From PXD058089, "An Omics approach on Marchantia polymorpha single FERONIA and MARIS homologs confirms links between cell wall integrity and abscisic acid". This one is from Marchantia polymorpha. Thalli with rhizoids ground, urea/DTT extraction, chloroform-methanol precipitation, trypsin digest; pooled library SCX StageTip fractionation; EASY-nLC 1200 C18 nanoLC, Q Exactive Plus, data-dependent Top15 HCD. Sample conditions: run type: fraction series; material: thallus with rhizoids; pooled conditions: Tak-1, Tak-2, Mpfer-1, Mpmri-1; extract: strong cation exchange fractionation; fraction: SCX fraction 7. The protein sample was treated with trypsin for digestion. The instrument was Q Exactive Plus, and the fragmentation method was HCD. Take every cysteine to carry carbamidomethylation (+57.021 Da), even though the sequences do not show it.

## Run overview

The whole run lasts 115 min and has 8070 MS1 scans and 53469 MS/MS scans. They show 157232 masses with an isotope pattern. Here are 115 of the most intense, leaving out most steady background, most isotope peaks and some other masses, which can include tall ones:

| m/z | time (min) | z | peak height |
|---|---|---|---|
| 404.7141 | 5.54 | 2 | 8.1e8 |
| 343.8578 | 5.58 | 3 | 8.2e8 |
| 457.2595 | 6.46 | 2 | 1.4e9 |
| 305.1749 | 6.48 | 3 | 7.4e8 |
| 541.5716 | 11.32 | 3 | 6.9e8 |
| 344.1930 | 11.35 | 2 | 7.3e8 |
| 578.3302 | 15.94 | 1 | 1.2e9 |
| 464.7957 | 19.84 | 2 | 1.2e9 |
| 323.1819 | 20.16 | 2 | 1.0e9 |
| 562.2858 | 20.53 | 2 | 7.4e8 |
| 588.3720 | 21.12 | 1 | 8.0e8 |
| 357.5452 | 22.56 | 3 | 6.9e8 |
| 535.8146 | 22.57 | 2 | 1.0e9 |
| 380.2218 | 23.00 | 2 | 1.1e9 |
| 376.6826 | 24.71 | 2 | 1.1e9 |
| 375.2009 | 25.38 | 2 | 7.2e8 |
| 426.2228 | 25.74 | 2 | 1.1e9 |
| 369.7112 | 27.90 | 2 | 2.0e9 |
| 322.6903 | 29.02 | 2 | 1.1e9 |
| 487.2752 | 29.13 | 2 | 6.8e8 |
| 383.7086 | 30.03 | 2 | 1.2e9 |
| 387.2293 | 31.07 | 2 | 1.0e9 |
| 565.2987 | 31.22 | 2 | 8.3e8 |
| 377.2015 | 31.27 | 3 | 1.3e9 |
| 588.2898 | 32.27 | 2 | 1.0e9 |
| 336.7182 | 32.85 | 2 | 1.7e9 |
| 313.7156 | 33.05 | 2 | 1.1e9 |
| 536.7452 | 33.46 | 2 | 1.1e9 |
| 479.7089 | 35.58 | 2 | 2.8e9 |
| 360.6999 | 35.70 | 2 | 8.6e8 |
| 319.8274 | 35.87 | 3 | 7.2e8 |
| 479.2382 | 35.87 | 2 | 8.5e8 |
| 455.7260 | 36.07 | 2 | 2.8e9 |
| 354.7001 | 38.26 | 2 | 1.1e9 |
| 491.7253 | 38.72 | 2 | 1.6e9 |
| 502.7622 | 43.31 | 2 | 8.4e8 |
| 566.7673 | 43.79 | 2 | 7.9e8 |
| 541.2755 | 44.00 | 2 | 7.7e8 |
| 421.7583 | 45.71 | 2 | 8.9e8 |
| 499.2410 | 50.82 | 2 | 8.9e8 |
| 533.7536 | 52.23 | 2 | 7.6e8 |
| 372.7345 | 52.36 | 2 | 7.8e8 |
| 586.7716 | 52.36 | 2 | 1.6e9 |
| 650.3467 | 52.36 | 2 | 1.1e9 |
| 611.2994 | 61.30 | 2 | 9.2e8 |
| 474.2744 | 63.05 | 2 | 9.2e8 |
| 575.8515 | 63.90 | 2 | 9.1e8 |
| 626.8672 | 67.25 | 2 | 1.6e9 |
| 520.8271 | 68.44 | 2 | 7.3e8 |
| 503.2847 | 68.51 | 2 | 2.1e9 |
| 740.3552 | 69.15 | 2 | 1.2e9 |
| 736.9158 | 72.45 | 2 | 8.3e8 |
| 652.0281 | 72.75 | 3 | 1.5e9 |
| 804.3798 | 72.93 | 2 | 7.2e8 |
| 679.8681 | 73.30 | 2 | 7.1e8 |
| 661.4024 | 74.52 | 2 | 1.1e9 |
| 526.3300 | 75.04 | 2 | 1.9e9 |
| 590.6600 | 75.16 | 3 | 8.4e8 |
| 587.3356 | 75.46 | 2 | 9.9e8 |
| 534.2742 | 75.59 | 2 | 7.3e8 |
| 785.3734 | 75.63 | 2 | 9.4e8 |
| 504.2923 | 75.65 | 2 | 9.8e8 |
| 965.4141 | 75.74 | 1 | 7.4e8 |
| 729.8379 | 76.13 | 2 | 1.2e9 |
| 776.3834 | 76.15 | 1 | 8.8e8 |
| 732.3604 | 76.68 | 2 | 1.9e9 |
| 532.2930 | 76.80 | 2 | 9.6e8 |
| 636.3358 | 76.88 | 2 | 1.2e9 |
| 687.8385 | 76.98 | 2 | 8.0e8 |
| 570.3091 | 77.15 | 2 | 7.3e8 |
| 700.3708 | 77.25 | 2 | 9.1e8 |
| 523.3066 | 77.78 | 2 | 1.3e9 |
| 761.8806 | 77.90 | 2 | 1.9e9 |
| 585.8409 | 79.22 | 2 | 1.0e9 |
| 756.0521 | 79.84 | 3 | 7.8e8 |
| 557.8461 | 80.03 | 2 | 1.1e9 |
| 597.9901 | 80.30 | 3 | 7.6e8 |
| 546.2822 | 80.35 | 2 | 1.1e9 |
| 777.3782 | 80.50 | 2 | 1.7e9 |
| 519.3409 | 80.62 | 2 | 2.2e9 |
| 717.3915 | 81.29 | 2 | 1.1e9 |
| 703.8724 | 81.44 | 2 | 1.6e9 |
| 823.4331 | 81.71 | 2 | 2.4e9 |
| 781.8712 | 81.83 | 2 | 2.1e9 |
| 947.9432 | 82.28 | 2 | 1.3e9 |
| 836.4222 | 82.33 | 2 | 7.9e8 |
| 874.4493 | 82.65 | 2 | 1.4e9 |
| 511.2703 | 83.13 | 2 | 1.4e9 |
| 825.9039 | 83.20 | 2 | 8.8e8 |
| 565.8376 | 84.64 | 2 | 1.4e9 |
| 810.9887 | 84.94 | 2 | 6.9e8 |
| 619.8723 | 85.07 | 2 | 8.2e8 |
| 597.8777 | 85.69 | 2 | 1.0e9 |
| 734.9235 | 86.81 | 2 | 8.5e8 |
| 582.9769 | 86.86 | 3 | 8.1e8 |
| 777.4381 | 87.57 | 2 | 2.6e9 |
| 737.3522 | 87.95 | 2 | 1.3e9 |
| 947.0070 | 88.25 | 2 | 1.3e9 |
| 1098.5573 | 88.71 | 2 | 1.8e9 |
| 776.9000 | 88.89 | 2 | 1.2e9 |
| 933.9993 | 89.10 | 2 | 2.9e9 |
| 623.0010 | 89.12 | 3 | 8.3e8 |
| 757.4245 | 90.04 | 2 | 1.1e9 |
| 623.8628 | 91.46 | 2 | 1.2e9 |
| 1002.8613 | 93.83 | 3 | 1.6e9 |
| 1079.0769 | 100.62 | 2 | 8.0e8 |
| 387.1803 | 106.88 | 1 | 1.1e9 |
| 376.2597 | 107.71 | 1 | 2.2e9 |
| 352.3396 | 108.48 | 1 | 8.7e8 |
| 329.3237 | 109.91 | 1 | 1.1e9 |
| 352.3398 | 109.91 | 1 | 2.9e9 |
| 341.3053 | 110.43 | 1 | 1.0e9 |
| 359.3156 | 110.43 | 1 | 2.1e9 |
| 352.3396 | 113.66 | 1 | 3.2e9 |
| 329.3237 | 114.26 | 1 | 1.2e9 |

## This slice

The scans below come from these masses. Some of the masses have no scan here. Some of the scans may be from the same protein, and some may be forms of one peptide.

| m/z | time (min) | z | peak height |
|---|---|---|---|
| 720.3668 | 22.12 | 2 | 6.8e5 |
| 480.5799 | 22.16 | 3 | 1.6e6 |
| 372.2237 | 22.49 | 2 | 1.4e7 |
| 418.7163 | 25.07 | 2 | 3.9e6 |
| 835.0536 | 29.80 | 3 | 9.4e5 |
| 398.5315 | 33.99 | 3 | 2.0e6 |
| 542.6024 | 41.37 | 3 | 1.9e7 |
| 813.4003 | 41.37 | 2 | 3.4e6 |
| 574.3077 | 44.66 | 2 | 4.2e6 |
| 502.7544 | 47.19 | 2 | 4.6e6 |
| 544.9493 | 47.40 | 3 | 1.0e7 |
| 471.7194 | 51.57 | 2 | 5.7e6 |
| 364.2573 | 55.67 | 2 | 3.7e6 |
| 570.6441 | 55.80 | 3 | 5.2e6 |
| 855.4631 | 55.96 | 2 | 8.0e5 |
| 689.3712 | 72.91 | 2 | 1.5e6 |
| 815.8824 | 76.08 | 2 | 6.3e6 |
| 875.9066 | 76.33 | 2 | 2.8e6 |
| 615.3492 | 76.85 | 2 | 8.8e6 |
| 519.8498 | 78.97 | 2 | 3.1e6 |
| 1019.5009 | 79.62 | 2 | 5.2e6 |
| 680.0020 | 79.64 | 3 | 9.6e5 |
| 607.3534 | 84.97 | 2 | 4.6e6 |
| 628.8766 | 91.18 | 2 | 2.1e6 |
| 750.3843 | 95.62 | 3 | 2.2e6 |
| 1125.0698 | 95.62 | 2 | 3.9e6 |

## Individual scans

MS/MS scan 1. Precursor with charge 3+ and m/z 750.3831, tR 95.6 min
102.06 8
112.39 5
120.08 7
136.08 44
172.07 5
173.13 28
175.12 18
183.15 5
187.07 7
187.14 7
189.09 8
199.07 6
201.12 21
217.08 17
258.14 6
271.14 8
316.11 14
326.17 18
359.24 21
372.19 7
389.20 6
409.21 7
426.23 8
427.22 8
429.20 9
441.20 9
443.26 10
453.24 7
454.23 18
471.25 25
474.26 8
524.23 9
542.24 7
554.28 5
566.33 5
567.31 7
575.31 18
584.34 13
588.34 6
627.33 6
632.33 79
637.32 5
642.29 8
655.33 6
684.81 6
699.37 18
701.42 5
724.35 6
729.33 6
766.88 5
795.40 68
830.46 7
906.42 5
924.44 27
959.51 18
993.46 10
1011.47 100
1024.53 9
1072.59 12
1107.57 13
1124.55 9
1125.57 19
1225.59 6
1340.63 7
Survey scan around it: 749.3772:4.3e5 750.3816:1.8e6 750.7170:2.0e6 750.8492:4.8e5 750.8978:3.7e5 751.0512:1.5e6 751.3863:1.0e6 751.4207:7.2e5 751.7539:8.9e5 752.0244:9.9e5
Likeliest peptide: SLGNVIDPLDTISEYGTDALR [0.99]
What each peak is: 1011.47 [y9], 632.33 [y6], 795.40 [y7], 136.08 [immonium Y], 173.13 [a2], 924.44 [y8], 471.25 [b5], 359.24 [y3], 201.12 [b2], 1125.57 [b11], 454.23 [b5-NH3], 326.17 [internal IDP], 175.12 [y1], 699.37 [b7], 575.31 [y5], 217.08 [internal DT], 1107.57 [b11-H2O], 584.34 [b6], 443.26 [a5], 993.46 [y9-H2O], 1124.55 [y10], 1024.53 [b10], 427.22 [internal PLDT], 474.26 [y4], 102.06 [immonium E], 189.09 [internal DT-CO], 271.14 [internal GNV], 1340.63 [y12], 372.19 [b4], 567.31 [b6-NH3], 187.07 [internal DA], 453.24 [b5-H2O], 389.20 [y7-H2O++], 258.14 [b3], 627.33 [internal PLDTIS], 199.07 [internal DT-H2O], 766.88 [y14-H2O++], 172.07 [internal GN], 566.33 [b6-H2O], 906.42 [y8-H2O]

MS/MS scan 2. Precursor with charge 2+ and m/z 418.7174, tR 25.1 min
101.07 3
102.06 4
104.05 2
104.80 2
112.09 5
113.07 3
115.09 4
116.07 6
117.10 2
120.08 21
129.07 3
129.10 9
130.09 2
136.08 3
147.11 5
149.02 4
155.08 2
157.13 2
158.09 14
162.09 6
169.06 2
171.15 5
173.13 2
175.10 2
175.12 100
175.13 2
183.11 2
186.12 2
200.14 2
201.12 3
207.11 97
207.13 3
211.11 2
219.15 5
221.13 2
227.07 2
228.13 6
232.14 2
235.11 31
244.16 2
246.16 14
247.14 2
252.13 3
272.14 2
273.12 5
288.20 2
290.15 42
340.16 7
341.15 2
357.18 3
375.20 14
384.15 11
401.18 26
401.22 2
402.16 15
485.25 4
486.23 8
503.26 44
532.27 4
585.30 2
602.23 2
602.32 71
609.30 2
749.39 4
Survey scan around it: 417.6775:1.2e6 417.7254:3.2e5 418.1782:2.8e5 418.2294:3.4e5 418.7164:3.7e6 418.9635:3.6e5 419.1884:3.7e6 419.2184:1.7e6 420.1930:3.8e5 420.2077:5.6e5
Likeliest peptide: SFVQEAR [0.99]
What each peak is: 175.12 [y1], 207.11 [a2], 602.32 [y5], 503.26 [y4], 235.11 [b2], 120.08 [immonium F], 158.09 [y1-NH3], 246.16 [y2], 375.20 [y3], 486.23 [y4-NH3], 228.13 [internal VQ], 112.09 [immonium R-NH3], 219.15 [internal FV-CO], 102.06 [immonium E], 485.25 [y4-H2O], 749.39 [y6], 101.07 [immonium Q], 252.13 [y4++], 585.30 [y5-NH3], 200.14 [internal VQ-CO], 247.14 [internal FV]

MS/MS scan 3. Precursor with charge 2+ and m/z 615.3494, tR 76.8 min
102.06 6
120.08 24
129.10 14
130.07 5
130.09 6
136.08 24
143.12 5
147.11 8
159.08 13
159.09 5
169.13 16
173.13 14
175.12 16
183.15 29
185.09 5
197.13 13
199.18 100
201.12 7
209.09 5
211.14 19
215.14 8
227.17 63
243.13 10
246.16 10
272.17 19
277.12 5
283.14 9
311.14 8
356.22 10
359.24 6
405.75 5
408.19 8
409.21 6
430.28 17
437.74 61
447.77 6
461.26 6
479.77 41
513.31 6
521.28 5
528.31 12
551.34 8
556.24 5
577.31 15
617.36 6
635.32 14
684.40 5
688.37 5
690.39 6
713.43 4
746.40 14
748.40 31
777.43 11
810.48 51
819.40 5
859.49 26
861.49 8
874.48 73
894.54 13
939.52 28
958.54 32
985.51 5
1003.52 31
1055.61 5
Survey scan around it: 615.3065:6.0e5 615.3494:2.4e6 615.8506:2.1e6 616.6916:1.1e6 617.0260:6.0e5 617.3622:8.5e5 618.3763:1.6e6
Likeliest peptide: TGLPIINIM[+15.9949]NK [0.99]
What each peak is: 479.77 [y8++], 958.54 [y8], 748.40 [y6], 129.10 [y1-H2O], 635.32 [y5], 894.54 [y8-CH4SO], 159.08 [b2], 147.11 [y1], 408.19 [y3], 861.49 [y7], 447.77 [y8-CH4SO++], 130.09 [y1-NH3], 521.28 [y4], 684.40 [y6-CH4SO]

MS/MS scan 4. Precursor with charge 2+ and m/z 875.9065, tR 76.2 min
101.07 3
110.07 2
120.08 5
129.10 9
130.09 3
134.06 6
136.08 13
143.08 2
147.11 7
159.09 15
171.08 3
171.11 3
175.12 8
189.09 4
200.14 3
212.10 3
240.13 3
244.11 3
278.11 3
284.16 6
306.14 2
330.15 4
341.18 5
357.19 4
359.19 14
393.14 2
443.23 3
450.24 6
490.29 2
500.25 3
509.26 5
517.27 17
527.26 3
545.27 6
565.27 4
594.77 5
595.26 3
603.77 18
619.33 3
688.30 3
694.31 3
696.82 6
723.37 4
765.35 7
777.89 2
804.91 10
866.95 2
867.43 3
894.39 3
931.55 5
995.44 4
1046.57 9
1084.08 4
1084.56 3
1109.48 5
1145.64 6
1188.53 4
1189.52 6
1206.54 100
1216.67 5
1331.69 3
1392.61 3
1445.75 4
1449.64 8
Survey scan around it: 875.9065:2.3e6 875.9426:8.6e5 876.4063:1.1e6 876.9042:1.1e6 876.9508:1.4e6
Likeliest peptide: STLGWPNTEAEDFQR [0.99]
What each peak is: 1206.54 [y10], 603.77 [y10++], 517.27 [a5], 159.09 [immonium W], 359.19 [b4], 1449.64 [y12], 175.12 [y1], 765.35 [y6], 545.27 [b5], 696.82 [y11++], 450.24 [y3], 1189.52 [y10-NH3], 284.16 [b3-H2O], 594.77 [y10-H2O++], 1109.48 [y9], 341.18 [b4-H2O], 120.08 [immonium F], 995.44 [y8], 189.09 [b2], 565.27 [y4], 1188.53 [y10-H2O], 357.19 [internal LGW], 595.26 [y10-NH3++], 244.11 [internal GW], 1392.61 [y11], 212.10 [internal PN], 171.11 [internal LG], 527.26 [b5-H2O], 894.39 [y7], 101.07 [immonium Q], 688.30 [y11-NH3++], 694.31 [y5], 171.08 [b2-H2O]

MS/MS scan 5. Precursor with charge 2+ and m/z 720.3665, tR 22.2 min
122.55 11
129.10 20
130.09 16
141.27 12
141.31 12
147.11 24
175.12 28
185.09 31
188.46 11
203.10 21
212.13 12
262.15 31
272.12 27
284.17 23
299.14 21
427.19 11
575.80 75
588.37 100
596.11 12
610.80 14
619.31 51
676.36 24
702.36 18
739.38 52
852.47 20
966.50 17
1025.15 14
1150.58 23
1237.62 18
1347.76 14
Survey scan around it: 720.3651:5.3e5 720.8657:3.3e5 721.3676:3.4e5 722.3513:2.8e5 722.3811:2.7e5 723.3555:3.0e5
Likeliest peptide: TTSPSNLGNGQVHK [0.99]
What each peak is: 575.80 [y11++], 739.38 [y7], 619.31 [y12++], 185.09 [b2-H2O], 272.12 [b3-H2O], 147.11 [y1], 284.17 [y2], 1150.58 [y11], 203.10 [b2], 299.14 [internal PSN], 852.47 [y8], 129.10 [y1-H2O], 1237.62 [y12], 966.50 [y9], 130.09 [y1-NH3], 610.80 [y12-NH3++]

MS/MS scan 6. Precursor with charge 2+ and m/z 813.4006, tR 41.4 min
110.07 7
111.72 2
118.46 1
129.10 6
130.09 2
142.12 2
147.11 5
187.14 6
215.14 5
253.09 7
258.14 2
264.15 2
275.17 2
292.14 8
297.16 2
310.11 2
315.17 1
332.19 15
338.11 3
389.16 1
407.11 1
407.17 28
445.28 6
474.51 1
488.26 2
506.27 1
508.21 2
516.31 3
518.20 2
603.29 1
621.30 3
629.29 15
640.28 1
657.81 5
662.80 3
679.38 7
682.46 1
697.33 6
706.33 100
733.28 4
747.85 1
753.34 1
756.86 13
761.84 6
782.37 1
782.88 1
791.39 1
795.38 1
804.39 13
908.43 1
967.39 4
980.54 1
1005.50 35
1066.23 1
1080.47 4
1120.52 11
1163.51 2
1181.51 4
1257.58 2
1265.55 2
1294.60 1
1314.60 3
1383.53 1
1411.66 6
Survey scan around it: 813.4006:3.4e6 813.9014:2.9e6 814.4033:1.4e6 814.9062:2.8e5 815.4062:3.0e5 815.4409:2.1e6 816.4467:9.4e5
Likeliest peptide: ITPGHDPNDYAIGQK [0.99]
What each peak is: 706.33 [y13++], 1005.50 [y9], 407.17 [internal PGHD], 629.29 [y11++], 332.19 [y3], 804.39 [prec-H2O++], 756.86 [y14++], 1120.52 [y10], 292.14 [internal PGH], 679.38 [y6], 110.07 [immonium H], 253.09 [internal HD], 697.33 [y13-H2O++], 129.10 [y1-H2O], 1411.66 [y13], 187.14 [a2], 445.28 [y4], 657.81 [y12++], 147.11 [y1], 215.14 [b2], 1181.51 [b11], 1314.60 [y12], 621.30 [b6], 516.31 [y5], 258.14 [y2-NH3], 130.09 [y1-NH3], 310.11 [internal GHD], 1257.58 [y11], 275.17 [y2], 1163.51 [b11-H2O], 488.26 [b5-H2O], 315.17 [y3-NH3], 506.27 [b5], 747.85 [y14-H2O++], 603.29 [b6-H2O], 1294.60 [b12]

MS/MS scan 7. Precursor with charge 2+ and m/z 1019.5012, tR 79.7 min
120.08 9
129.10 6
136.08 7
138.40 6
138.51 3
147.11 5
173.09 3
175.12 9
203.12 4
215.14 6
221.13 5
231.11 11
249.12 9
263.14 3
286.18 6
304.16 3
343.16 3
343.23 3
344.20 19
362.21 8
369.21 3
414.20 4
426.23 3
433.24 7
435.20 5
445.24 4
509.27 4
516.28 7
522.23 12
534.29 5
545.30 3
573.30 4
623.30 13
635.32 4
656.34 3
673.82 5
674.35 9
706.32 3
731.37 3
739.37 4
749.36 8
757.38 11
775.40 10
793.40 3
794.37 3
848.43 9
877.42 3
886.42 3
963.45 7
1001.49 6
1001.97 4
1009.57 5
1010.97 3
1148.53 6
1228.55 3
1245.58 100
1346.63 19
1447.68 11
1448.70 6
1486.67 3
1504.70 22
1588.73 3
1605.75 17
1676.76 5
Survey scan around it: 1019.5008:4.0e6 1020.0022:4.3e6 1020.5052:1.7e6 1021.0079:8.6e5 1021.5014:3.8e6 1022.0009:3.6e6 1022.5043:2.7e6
Likeliest peptide: FTLATGTTPGQDVNLSMER [0.99]
What each peak is: 1245.58 [y11], 1504.70 [y14], 1346.63 [y12], 344.20 [b3-H2O], 1605.75 [y15], 623.30 [y11++], 522.23 [y4], 231.11 [b2-H2O], 1447.68 [y13], 775.40 [b8-H2O], 120.08 [immonium F], 249.12 [b2], 848.43 [y7], 175.12 [y1], 674.35 [b7-H2O], 362.21 [b3], 749.36 [y6], 963.45 [y8], 516.28 [b5-H2O], 433.24 [b4], 1148.53 [y10], 215.14 [internal TL], 286.18 [internal TLA], 435.20 [y3], 673.82 [y12++], 534.29 [b5], 221.13 [a2], 573.30 [b6-H2O], 635.32 [y5], 343.16 [internal QDV], 793.40 [b8], 794.37 [y15-H2O++], 1228.55 [y11-NH3], 304.16 [y2], 173.09 [internal AT], 1588.73 [y15-NH3]

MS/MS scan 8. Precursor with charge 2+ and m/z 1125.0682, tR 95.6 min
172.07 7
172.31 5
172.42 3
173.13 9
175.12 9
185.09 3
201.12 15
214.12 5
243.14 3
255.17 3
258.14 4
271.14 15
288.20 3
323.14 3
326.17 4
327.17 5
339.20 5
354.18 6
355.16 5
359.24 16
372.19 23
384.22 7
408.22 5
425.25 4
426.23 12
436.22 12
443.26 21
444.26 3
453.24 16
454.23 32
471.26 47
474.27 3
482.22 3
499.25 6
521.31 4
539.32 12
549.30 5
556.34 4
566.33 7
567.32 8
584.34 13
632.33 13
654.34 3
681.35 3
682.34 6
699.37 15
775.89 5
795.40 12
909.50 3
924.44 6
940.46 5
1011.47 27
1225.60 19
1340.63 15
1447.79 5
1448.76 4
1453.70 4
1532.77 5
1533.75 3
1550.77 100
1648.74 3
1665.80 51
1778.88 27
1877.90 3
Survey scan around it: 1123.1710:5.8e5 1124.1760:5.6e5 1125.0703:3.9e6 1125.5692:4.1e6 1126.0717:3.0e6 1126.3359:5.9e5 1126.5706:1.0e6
The same neutral mass as scan 1, in a different charge state and at about the same time. The peaks in common include that scan's y1, y3, y4, y6, y7, y8, y9 and y12.
Likeliest peptide: SLGNVIDPLDTISEYGTDALR [0.99]
What each peak is: 1550.77 [y14], 1665.80 [y15], 471.26 [b5], 454.23 [b5-NH3], 1011.47 [y9], 1778.88 [y16], 372.19 [b4], 443.26 [a5], 1225.60 [y11], 359.24 [y3], 453.24 [b5-H2O], 699.37 [b7], 271.14 [internal GNV], 1340.63 [y12], 201.12 [b2], 584.34 [b6], 632.33 [y6], 795.40 [y7], 173.13 [a2], 175.12 [y1], 567.32 [b6-NH3], 172.07 [internal GN], 384.22 [internal LGNV], 566.33 [b6-H2O], 682.34 [b7-NH3], 924.44 [y8], 354.18 [b4-H2O], 775.89 [y14++], 355.16 [b4-NH3], 214.12 [internal NV], 556.34 [a6], 258.14 [b3], 326.17 [internal IDP], 1533.75 [y14-NH3], 681.35 [b7-H2O], 474.27 [y4], 909.50 [b9], 288.20 [y2]

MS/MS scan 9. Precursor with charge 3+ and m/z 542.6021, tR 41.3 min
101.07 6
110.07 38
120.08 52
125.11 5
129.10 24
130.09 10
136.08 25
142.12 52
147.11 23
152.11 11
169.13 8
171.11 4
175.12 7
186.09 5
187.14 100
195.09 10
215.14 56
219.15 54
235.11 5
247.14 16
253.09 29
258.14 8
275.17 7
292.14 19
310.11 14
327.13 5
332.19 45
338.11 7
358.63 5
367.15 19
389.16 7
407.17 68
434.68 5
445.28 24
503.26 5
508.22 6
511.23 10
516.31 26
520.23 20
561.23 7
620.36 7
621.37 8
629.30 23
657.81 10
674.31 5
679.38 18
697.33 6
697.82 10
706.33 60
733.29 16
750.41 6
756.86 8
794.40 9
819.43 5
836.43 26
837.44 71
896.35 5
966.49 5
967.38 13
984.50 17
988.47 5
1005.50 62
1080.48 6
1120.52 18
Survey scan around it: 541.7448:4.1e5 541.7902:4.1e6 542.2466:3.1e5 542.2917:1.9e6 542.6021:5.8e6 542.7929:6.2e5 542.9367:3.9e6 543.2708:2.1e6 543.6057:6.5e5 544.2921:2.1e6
Same neutral mass as scan 6, at another charge and at about the same time. Recurring here: scan 6's y5, y6, y9, y10, y11++, y12++, y13++ and y14++.
Likeliest peptide: ITPGHDPNDYAIGQK [0.99]
What each peak is: 187.14 [a2], 407.17 [internal PGHD], 1005.50 [y9], 706.33 [y13++], 215.14 [b2], 332.19 [y3], 110.07 [immonium H], 253.09 [internal HD], 516.31 [y5], 136.08 [immonium Y], 445.28 [y4], 129.10 [y1-H2O], 147.11 [y1], 629.30 [y11++], 292.14 [internal PGH], 1120.52 [y10], 679.38 [y6], 310.11 [internal GHD], 130.09 [y1-NH3], 657.81 [y12++], 195.09 [internal GH], 697.82 [y13-NH3++], 794.40 [y7], 756.86 [y14++], 258.14 [y2-NH3], 561.23 [internal PNDYA], 275.17 [y2], 101.07 [immonium Q], 697.33 [y13-H2O++], 503.26 [y9++], 327.13 [internal DPN], 674.31 [internal PNDYAI], 186.09 [internal GQ], 988.47 [y9-NH3], 235.11 [internal YA], 171.11 [internal IG]

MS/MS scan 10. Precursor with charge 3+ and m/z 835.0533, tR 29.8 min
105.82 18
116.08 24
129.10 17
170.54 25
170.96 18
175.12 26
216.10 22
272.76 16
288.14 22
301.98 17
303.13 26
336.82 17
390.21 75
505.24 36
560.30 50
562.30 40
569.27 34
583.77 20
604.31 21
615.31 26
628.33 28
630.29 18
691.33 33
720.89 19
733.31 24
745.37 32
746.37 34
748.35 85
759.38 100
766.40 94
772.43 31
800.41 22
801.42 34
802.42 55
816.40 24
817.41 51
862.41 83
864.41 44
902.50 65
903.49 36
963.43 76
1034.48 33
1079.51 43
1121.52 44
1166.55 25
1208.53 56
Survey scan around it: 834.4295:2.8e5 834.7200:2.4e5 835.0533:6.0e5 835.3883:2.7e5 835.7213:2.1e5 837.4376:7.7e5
Likeliest peptide: unidentified

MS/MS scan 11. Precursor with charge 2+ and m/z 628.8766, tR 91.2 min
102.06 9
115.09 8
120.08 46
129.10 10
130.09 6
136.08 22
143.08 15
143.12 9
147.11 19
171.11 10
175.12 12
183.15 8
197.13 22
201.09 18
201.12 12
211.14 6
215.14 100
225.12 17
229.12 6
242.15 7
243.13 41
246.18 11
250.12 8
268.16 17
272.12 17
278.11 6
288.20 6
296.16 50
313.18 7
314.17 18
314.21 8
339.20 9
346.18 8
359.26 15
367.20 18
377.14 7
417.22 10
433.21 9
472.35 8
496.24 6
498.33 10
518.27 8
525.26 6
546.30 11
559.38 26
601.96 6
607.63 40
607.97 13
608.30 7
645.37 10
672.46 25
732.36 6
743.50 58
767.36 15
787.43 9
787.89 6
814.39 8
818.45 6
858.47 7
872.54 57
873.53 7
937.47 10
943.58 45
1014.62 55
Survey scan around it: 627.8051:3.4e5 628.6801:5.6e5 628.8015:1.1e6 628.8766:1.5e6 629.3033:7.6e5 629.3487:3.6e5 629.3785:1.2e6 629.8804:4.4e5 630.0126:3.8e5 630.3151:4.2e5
Likeliest peptide: ELAAEALSLLVK [0.99]
What each peak is: 215.14 [a2], 743.50 [y7], 872.54 [y8], 1014.62 [y10], 296.16 [b3-H2O], 943.58 [y9], 243.13 [b2], 559.38 [y5], 672.46 [y6], 147.11 [y1], 367.20 [b4-H2O], 201.09 [internal AE], 314.17 [b3], 272.12 [internal AAE], 225.12 [b2-H2O], 143.08 [internal AA], 359.26 [y3], 201.12 [internal LS], 246.18 [y2], 129.10 [y1-H2O], 102.06 [a1], 314.21 [internal LSL], 472.35 [y4], 115.09 [internal AA-CO], 496.24 [b5-H2O], 130.09 [y1-NH3]

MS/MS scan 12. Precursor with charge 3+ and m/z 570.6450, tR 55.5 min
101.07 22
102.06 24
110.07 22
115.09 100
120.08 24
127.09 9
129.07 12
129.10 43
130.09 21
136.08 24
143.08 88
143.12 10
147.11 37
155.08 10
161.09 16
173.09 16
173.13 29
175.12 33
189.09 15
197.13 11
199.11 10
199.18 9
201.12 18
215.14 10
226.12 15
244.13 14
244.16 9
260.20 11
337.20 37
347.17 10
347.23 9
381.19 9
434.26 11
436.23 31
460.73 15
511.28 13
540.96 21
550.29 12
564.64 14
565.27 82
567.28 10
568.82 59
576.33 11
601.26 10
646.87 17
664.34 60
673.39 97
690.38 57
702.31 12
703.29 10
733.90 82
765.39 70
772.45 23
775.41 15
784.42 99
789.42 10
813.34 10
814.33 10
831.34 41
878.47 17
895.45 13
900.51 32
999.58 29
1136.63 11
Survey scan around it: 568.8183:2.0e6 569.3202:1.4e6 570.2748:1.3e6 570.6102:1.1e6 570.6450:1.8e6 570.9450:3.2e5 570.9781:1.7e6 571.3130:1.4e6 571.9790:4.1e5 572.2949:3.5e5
Likeliest peptide: AATSSGVHVQVPAASSLK [0.99]
What each peak is: 115.09 [a2], 784.42 [y16++], 673.39 [y7], 143.08 [b2], 733.90 [y15++], 568.82 [y11++], 690.38 [y14++], 129.10 [y1-H2O], 337.20 [y7++], 147.11 [y1], 900.51 [y9], 173.13 [internal SL-CO], 999.58 [y10], 772.45 [y8], 110.07 [immonium H], 101.07 [immonium Q], 130.09 [y1-NH3], 201.12 [internal SL], 646.87 [y13++], 161.09 [internal TS-CO], 173.09 [internal AT], 460.73 [b10-H2O++], 226.12 [b3-H2O], 189.09 [internal TS], 244.13 [b3], 564.64 [prec-H2O+++], 1136.63 [y11], 434.26 [y4], 260.20 [y2], 197.13 [internal VP], 576.33 [y6], 155.08 [internal AT-H2O], 347.17 [b8-H2O++], 381.19 [internal SGVH], 347.23 [y3]

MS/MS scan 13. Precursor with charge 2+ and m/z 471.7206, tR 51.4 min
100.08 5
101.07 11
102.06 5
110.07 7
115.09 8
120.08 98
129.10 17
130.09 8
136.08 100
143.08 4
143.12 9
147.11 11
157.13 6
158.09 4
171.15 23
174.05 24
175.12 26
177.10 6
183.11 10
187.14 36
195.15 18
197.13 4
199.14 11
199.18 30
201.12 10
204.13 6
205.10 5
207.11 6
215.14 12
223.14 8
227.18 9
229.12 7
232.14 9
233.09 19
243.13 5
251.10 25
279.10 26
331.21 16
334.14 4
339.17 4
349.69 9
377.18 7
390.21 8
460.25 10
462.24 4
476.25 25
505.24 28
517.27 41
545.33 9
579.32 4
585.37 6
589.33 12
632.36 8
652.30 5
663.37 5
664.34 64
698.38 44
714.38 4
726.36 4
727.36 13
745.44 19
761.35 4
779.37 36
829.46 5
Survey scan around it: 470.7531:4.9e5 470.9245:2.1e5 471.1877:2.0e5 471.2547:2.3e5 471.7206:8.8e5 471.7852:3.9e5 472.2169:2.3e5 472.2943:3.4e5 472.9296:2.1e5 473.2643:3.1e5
Likeliest peptide: YDFGEVGR [0.99]
What each peak is: 136.08 [immonium Y], 120.08 [immonium F], 664.34 [y6], 517.27 [y5], 779.37 [y7], 279.10 [b2], 175.12 [y1], 251.10 [a2], 331.21 [y3], 201.12 [internal EV-CO], 460.25 [y4], 232.14 [y2], 229.12 [internal EV], 177.10 [internal FG-CO], 102.06 [immonium E], 205.10 [internal FG], 158.09 [y1-NH3], 761.35 [y7-H2O], 334.14 [internal FGE]

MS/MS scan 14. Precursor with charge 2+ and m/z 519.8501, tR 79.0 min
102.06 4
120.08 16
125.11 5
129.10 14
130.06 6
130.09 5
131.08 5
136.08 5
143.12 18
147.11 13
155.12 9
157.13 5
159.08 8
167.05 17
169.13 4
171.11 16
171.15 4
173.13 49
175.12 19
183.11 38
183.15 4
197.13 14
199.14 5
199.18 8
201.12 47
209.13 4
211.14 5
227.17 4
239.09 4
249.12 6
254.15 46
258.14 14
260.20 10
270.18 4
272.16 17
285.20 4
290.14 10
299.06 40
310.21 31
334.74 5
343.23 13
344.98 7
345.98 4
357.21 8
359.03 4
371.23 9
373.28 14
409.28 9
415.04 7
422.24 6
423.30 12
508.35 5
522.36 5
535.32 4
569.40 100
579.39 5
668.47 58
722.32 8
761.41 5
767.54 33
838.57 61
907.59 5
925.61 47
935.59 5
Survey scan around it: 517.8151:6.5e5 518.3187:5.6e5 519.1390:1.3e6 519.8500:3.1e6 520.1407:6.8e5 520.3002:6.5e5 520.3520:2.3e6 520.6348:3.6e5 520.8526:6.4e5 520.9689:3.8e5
Likeliest peptide: LSAVVPVIIK [0.99]
What each peak is: 569.40 [y5], 838.57 [y8], 668.47 [y6], 173.13 [a2], 925.61 [y9], 201.12 [b2], 254.15 [b3-H2O], 183.11 [b2-H2O], 767.54 [y7], 310.21 [internal PVI], 143.12 [internal AV-CO], 272.16 [b3], 171.11 [internal AV], 197.13 [internal VP], 129.10 [y1-H2O], 258.14 [internal SAV], 373.28 [y3], 147.11 [y1], 343.23 [a4], 423.30 [internal PVII], 260.20 [y2], 371.23 [b4], 409.28 [internal VPVI], 199.18 [internal II-CO], 159.08 [internal SA], 357.21 [internal SAVV], 334.74 [y6++], 131.08 [internal SA-CO], 907.59 [y9-H2O], 130.09 [y1-NH3], 199.14 [internal VV], 171.15 [internal VV-CO], 227.17 [internal II], 285.20 [y5++], 169.13 [internal VP-CO], 270.18 [internal AVV]

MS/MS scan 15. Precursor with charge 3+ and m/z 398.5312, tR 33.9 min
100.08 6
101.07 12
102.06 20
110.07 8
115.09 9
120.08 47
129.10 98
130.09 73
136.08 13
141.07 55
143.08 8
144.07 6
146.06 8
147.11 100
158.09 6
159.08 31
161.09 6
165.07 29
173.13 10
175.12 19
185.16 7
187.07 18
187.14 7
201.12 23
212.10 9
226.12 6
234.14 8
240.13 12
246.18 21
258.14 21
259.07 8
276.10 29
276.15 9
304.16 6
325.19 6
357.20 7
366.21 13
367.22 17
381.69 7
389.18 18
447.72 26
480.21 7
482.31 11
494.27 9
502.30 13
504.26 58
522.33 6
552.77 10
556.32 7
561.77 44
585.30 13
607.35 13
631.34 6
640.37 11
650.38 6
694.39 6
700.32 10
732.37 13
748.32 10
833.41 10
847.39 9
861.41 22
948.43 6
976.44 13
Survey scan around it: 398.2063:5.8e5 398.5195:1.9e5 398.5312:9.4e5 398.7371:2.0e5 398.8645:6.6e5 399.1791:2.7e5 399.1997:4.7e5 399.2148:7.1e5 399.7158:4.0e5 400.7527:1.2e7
Likeliest peptide: ADLGREEFEK [0.90]
What each peak is: 147.11 [y1], 129.10 [y1-H2O], 130.09 [y1-NH3], 504.26 [y8++], 120.08 [immonium F], 561.77 [y9++], 159.08 [a2], 447.72 [y7++], 258.14 [y2-H2O], 102.06 [immonium E], 187.07 [b2], 552.77 [y9-H2O++], 276.15 [y2]

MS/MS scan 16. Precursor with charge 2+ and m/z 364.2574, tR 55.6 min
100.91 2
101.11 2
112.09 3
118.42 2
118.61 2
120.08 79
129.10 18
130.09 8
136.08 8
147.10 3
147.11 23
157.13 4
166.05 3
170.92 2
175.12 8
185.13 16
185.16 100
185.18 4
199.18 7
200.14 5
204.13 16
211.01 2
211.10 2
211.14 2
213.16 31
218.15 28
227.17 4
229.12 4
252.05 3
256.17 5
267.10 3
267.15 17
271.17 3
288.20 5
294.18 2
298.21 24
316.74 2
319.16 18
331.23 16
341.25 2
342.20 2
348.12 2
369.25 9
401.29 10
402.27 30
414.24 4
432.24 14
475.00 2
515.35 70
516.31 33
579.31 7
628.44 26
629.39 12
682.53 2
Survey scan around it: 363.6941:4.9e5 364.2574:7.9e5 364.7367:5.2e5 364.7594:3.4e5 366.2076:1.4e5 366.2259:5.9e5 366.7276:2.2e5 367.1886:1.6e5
Likeliest peptide: VLIALAK [0.98]
What each peak is: 185.16 [a2], 515.35 [y5], 213.16 [b2], 402.27 [y4], 218.15 [y2], 628.44 [y6], 298.21 [internal LIA], 147.11 [y1], 129.10 [y1-H2O], 331.23 [y3], 185.13 [internal IA], 369.25 [internal IALA], 130.09 [y1-NH3], 199.18 [internal LI-CO], 256.17 [internal ALA], 200.14 [y2-H2O], 157.13 [internal IA-CO], 227.17 [internal LI], 101.11 [immonium K]

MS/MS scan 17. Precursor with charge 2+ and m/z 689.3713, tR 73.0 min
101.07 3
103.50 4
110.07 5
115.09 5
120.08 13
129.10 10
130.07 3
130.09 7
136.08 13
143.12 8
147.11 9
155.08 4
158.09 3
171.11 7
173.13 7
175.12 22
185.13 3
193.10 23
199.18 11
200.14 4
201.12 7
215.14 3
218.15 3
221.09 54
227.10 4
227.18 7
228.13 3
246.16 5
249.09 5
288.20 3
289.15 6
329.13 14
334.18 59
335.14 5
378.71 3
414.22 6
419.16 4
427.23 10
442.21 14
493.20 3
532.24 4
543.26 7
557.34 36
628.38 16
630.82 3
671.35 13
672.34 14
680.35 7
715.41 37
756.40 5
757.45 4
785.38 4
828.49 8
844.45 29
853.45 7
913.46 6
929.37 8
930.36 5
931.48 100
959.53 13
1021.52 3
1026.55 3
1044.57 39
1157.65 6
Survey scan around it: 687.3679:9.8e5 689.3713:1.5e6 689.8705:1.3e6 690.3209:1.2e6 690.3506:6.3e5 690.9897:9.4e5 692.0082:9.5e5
Likeliest peptide: GYLLSESAPTIAR [0.99]
What each peak is: 931.48 [y9], 334.18 [b3], 221.09 [b2], 1044.57 [y10], 715.41 [y7], 557.34 [y5], 844.45 [y8], 193.10 [a2], 175.12 [y1], 628.38 [y6], 136.08 [immonium Y], 199.18 [internal LL-CO], 227.18 [internal LL], 173.13 [internal LS-CO], 201.12 [internal LS], 913.46 [y9-H2O], 414.22 [y8-NH3++], 1157.65 [y11], 246.16 [y2], 158.09 [y1-NH3], 1026.55 [y10-H2O], 215.14 [internal TI], 185.13 [internal IA]

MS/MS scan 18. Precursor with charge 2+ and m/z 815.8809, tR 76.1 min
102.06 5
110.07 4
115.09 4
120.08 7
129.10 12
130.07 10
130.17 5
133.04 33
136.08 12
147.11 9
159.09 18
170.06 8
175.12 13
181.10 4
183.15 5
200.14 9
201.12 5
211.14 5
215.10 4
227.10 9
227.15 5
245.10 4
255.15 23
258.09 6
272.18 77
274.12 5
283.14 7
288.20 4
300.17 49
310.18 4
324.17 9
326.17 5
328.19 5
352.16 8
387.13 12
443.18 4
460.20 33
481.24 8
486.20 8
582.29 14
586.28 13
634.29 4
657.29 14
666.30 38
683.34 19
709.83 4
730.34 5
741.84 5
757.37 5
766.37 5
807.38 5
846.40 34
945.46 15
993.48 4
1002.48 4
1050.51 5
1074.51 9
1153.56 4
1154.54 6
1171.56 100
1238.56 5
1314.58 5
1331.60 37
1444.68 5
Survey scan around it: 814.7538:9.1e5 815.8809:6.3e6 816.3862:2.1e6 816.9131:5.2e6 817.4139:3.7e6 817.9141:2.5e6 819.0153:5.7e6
Likeliest peptide: WLCPEVYTTGNYK [0.99]
What each peak is: 1171.56 [y10], 272.18 [a2], 300.17 [b2], 666.30 [y11++], 1331.60 [y11], 846.40 [y7], 460.20 [b3], 133.04 [immonium C(cam)], 683.34 [y6], 159.09 [immonium W], 945.46 [y8], 657.29 [y11-H2O++], 582.29 [y5], 586.28 [y10++], 136.08 [immonium Y], 129.10 [y1-H2O], 387.13 [internal CPE], 147.11 [y1], 227.10 [internal PE], 1074.51 [y9], 481.24 [y4], 486.20 [internal CPEV], 1154.54 [y10-NH3], 258.09 [internal CP], 1314.58 [y11-NH3], 1444.68 [y12], 326.17 [internal PEV], 807.38 [prec-NH3++], 274.12 [internal LC], 102.06 [immonium E], 1153.56 [y10-H2O], 310.18 [y2]

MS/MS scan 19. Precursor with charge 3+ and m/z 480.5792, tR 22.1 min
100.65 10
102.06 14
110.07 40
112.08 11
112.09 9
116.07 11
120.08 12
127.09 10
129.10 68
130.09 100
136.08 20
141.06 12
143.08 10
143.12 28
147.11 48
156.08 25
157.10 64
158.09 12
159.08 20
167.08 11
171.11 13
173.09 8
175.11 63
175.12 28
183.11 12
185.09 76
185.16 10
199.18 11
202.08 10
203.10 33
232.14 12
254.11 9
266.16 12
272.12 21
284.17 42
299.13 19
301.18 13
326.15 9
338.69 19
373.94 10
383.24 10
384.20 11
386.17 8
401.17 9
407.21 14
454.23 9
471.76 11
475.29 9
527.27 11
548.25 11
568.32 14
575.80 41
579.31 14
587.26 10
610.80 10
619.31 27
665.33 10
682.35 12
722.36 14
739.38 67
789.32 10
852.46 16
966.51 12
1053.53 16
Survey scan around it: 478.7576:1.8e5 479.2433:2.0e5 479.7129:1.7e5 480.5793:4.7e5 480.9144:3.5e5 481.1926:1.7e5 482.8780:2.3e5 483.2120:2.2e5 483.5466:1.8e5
Same neutral mass as scan 5, at another charge and at about the same time. Shared peaks include scan 5's b2, y1, y2, y7, y8, y9, y11++ and y12++.
Likeliest peptide: TTSPSNLGNGQVHK [0.99]
What each peak is: 130.09 [y1-NH3], 185.09 [b2-H2O], 129.10 [y1-H2O], 739.38 [y7], 175.11 [a2], 147.11 [y1], 284.17 [y2], 575.80 [y11++], 110.07 [immonium H], 203.10 [b2], 143.12 [internal LG-CO], 619.31 [y12++], 272.12 [b3-H2O], 299.13 [internal PSN], 852.46 [y8], 1053.53 [y10], 722.36 [y7-NH3], 568.32 [y5], 171.11 [internal LG], 966.51 [y9], 682.35 [y6], 266.16 [y2-H2O], 384.20 [y11+++], 527.27 [y10++], 610.80 [y12-NH3++], 383.24 [y3], 202.08 [internal SN], 665.33 [y6-NH3], 386.17 [internal SPSN]

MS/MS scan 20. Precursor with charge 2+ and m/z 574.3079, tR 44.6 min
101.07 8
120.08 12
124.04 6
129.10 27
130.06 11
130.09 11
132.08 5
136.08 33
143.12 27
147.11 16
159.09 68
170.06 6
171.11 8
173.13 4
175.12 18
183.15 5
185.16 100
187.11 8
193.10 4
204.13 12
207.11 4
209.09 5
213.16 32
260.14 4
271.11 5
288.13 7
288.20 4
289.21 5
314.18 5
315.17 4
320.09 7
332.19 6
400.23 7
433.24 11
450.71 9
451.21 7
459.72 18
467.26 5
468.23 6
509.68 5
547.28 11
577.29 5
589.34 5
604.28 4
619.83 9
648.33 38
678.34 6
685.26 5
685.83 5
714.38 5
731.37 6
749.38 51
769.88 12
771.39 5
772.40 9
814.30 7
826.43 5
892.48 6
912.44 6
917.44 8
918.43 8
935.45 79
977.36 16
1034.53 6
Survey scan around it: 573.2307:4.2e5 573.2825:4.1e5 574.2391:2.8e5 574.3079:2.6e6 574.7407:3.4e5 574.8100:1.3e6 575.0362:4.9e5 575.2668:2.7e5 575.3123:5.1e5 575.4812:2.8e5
Likeliest peptide: LVWTTNTQGK [0.99]
What each peak is: 185.16 [a2], 935.45 [y8], 159.09 [immonium W], 749.38 [y7], 648.33 [y6], 213.16 [b2], 129.10 [y1-H2O], 459.72 [y8-NH3++], 147.11 [y1], 204.13 [y2], 433.24 [y4], 130.09 [y1-NH3], 547.28 [y5], 187.11 [y2-NH3], 101.07 [immonium Q], 918.43 [y8-NH3], 917.44 [y8-H2O], 288.13 [internal WT], 468.23 [y8++], 332.19 [y3], 1034.53 [y9], 314.18 [y3-H2O], 260.14 [internal WT-CO], 315.17 [y3-NH3]

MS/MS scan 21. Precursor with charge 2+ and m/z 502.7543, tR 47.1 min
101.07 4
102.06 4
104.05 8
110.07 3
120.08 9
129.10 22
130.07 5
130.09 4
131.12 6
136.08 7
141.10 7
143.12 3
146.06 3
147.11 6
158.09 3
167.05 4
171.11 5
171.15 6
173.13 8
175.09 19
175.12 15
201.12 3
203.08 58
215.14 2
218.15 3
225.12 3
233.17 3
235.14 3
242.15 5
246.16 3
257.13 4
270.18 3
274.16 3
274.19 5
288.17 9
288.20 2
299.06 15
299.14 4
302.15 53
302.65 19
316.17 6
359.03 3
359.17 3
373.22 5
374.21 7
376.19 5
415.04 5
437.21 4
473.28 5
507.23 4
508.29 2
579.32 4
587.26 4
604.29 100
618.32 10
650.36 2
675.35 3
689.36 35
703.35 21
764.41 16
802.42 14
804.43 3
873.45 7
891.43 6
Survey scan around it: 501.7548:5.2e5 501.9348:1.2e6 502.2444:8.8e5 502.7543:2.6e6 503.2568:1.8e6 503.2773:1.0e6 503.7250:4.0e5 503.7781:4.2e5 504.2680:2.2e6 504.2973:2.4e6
Likeliest peptide: MAVVPMSGGR [0.99]
What each peak is: 604.29 [y6], 203.08 [b2], 302.15 [b3], 703.35 [y7], 175.09 [a2], 302.65 [y6++], 175.12 [y1], 802.42 [y8], 104.05 [immonium M], 873.45 [y9], 171.11 [internal AV], 376.19 [y4], 587.26 [y6-NH3], 507.23 [y5], 143.12 [internal AV-CO], 274.16 [a3], 359.17 [y4-NH3], 158.09 [y1-NH3], 270.18 [internal AVV]
Likely also present: LQNAASVFR, charge 2, m/z 503.28; its peaks: 242.15 [b2], 508.29 [y4], 579.32 [y5], 650.36 [y6], 764.41 [y7]

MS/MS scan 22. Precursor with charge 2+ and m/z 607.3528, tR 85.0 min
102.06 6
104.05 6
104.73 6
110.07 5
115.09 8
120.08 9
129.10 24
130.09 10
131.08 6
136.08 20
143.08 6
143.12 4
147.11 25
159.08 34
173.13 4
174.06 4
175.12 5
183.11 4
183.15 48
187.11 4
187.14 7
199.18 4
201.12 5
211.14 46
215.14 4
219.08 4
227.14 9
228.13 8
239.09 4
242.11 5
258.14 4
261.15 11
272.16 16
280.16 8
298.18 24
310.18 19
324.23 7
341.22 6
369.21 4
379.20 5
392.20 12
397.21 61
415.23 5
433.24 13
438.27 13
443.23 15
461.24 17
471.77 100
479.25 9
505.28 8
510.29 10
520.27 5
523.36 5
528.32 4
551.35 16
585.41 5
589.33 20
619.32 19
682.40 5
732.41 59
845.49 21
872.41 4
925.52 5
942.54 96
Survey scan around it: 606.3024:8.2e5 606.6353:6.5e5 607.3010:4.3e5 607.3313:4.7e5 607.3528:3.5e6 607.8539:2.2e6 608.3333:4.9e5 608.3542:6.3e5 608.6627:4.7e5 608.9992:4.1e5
Against scan 3, this peptide measures about 15.99 Da lighter. Shared peaks include scan 3's b2 and y1. Shifted by that mass: that scan's y3 to 392.20, y4 to 505.28, y5 to 619.32, y6 to 732.41, y7 to 845.49.
Likeliest peptide: TGLPIINIMNK [0.99]
What each peak is: 471.77 [y8++], 942.54 [y8], 732.41 [y6], 183.15 [internal LP-CO], 211.14 [internal LP], 159.08 [b2], 147.11 [y1], 129.10 [y1-H2O], 845.49 [y7], 619.32 [y5], 272.16 [b3], 551.35 [internal PIINI], 438.27 [internal PIIN], 392.20 [y3], 261.15 [y2], 130.09 [y1-NH3], 505.28 [y4], 228.13 [internal IN], 324.23 [internal LPI], 341.22 [a4], 131.08 [a2], 104.05 [immonium M], 925.52 [y8-NH3], 682.40 [internal PIINIM], 369.21 [b4], 528.32 [y9++]

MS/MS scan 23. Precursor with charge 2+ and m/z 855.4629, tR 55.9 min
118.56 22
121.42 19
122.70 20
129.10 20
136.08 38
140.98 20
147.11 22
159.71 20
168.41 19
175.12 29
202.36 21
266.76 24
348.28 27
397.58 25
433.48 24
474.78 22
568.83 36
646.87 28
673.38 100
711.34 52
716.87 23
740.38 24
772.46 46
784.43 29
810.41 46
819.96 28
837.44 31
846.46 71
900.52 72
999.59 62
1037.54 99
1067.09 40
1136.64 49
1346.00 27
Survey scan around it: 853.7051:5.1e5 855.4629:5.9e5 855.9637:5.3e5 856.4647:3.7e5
The same neutral mass as scan 12, at another charge and at about the same time. Shared peaks include that scan's y7, y8, y9, y10, y11, y11++, y13++ and y16++.
Likeliest peptide: AATSSGVHVQVPAASSLK [0.90]
What each peak is: 673.38 [y7], 1037.54 [b11], 900.52 [y9], 846.46 [prec-H2O++], 999.59 [y10], 711.34 [b8], 1136.64 [y11], 772.46 [y8], 810.41 [b9], 568.83 [y11++], 784.43 [y16++], 646.87 [y13++], 716.87 [b16-H2O++], 147.11 [y1], 129.10 [y1-H2O]

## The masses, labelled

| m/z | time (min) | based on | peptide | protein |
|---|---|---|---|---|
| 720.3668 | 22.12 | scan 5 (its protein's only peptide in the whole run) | TTSPSNLGNGQVHK | START domain-containing protein (A0A176WA50) (rests on one peptide) |
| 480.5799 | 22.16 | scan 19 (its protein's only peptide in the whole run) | TTSPSNLGNGQVHK | START domain-containing protein (A0A176WA50) (rests on one peptide) |
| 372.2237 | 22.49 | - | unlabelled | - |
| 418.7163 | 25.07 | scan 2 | SFVQEAR | Uncharacterized protein (A0A176VUM5) |
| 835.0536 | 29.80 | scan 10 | unlabelled | - |
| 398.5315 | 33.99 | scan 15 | ADLGREEFEK | valine--tRNA ligase (A0A176VBH3) |
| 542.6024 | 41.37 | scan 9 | ITPGHDPNDYAIGQK | valine--tRNA ligase (A0A176VBH3) |
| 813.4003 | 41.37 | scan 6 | ITPGHDPNDYAIGQK | valine--tRNA ligase (A0A176VBH3) |
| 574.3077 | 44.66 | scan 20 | LVWTTNTQGK | Bulb-type lectin domain-containing protein (A0A176W399) |
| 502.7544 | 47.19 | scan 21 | MAVVPMSGGR | valine--tRNA ligase (A0A176VBH3) |
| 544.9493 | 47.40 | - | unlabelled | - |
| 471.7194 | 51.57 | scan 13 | YDFGEVGR | valine--tRNA ligase (A0A176VBH3) |
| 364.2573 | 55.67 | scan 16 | VLIALAK | valine--tRNA ligase (A0A176VBH3) |
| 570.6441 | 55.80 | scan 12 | AATSSGVHVQVPAASSLK | Bulb-type lectin domain-containing protein (A0A176W399) |
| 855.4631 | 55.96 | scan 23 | AATSSGVHVQVPAASSLK | Bulb-type lectin domain-containing protein (A0A176W399) |
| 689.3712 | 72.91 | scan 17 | GYLLSESAPTIAR | Uncharacterized protein (A0A176VUM5) |
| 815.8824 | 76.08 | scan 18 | WLCPEVYTTGNYK | GH16 domain-containing protein (A0AAF6B2V4) |
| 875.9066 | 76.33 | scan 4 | STLGWPNTEAEDFQR | valine--tRNA ligase (A0A176VBH3) |
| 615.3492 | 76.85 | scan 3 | TGLPIINIM[+15.9949]NK | valine--tRNA ligase (A0A176VBH3) |
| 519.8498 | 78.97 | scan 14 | LSAVVPVIIK | Uncharacterized protein (A0A176VUM5) |
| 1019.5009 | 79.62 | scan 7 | FTLATGTTPGQDVNLSMER | valine--tRNA ligase (A0A176VBH3) |
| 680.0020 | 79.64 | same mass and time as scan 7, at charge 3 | FTLATGTTPGQDVNLSMER | valine--tRNA ligase (A0A176VBH3) |
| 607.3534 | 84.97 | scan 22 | TGLPIINIMNK | valine--tRNA ligase (A0A176VBH3) |
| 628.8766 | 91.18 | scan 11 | ELAAEALSLLVK | Uncharacterized protein (A0A176VUM5) |
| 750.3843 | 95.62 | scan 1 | SLGNVIDPLDTISEYGTDALR | valine--tRNA ligase (A0A176VBH3) |
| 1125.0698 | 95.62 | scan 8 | SLGNVIDPLDTISEYGTDALR | valine--tRNA ligase (A0A176VBH3) |

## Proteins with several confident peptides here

- Scans 1, 3, 4, 6, 7, 8, 9, 13, 15, 16, 21 and 22: 9 peptides of valine--tRNA ligase (AXG93_723s1110, A0A176VBH3). These scans cover residues 236-245, 360-369, 390-415, 580-594, 648-687, 758-765 and 901-907 of its 1019 residues.
- Scans 2, 11, 14 and 17: 4 peptides of Uncharacterized protein (AXG93_1615s1530, A0A176VUM5). These scans cover residues 18-24, 458-467, 602-613 and 744-756 of its 1320 residues.
- Scans 12, 20 and 23: 2 peptides of Bulb-type lectin domain-containing protein (AXG93_2277s1050, A0A176W399). These scans cover residues 115-132 and 313-322 of its 355 residues.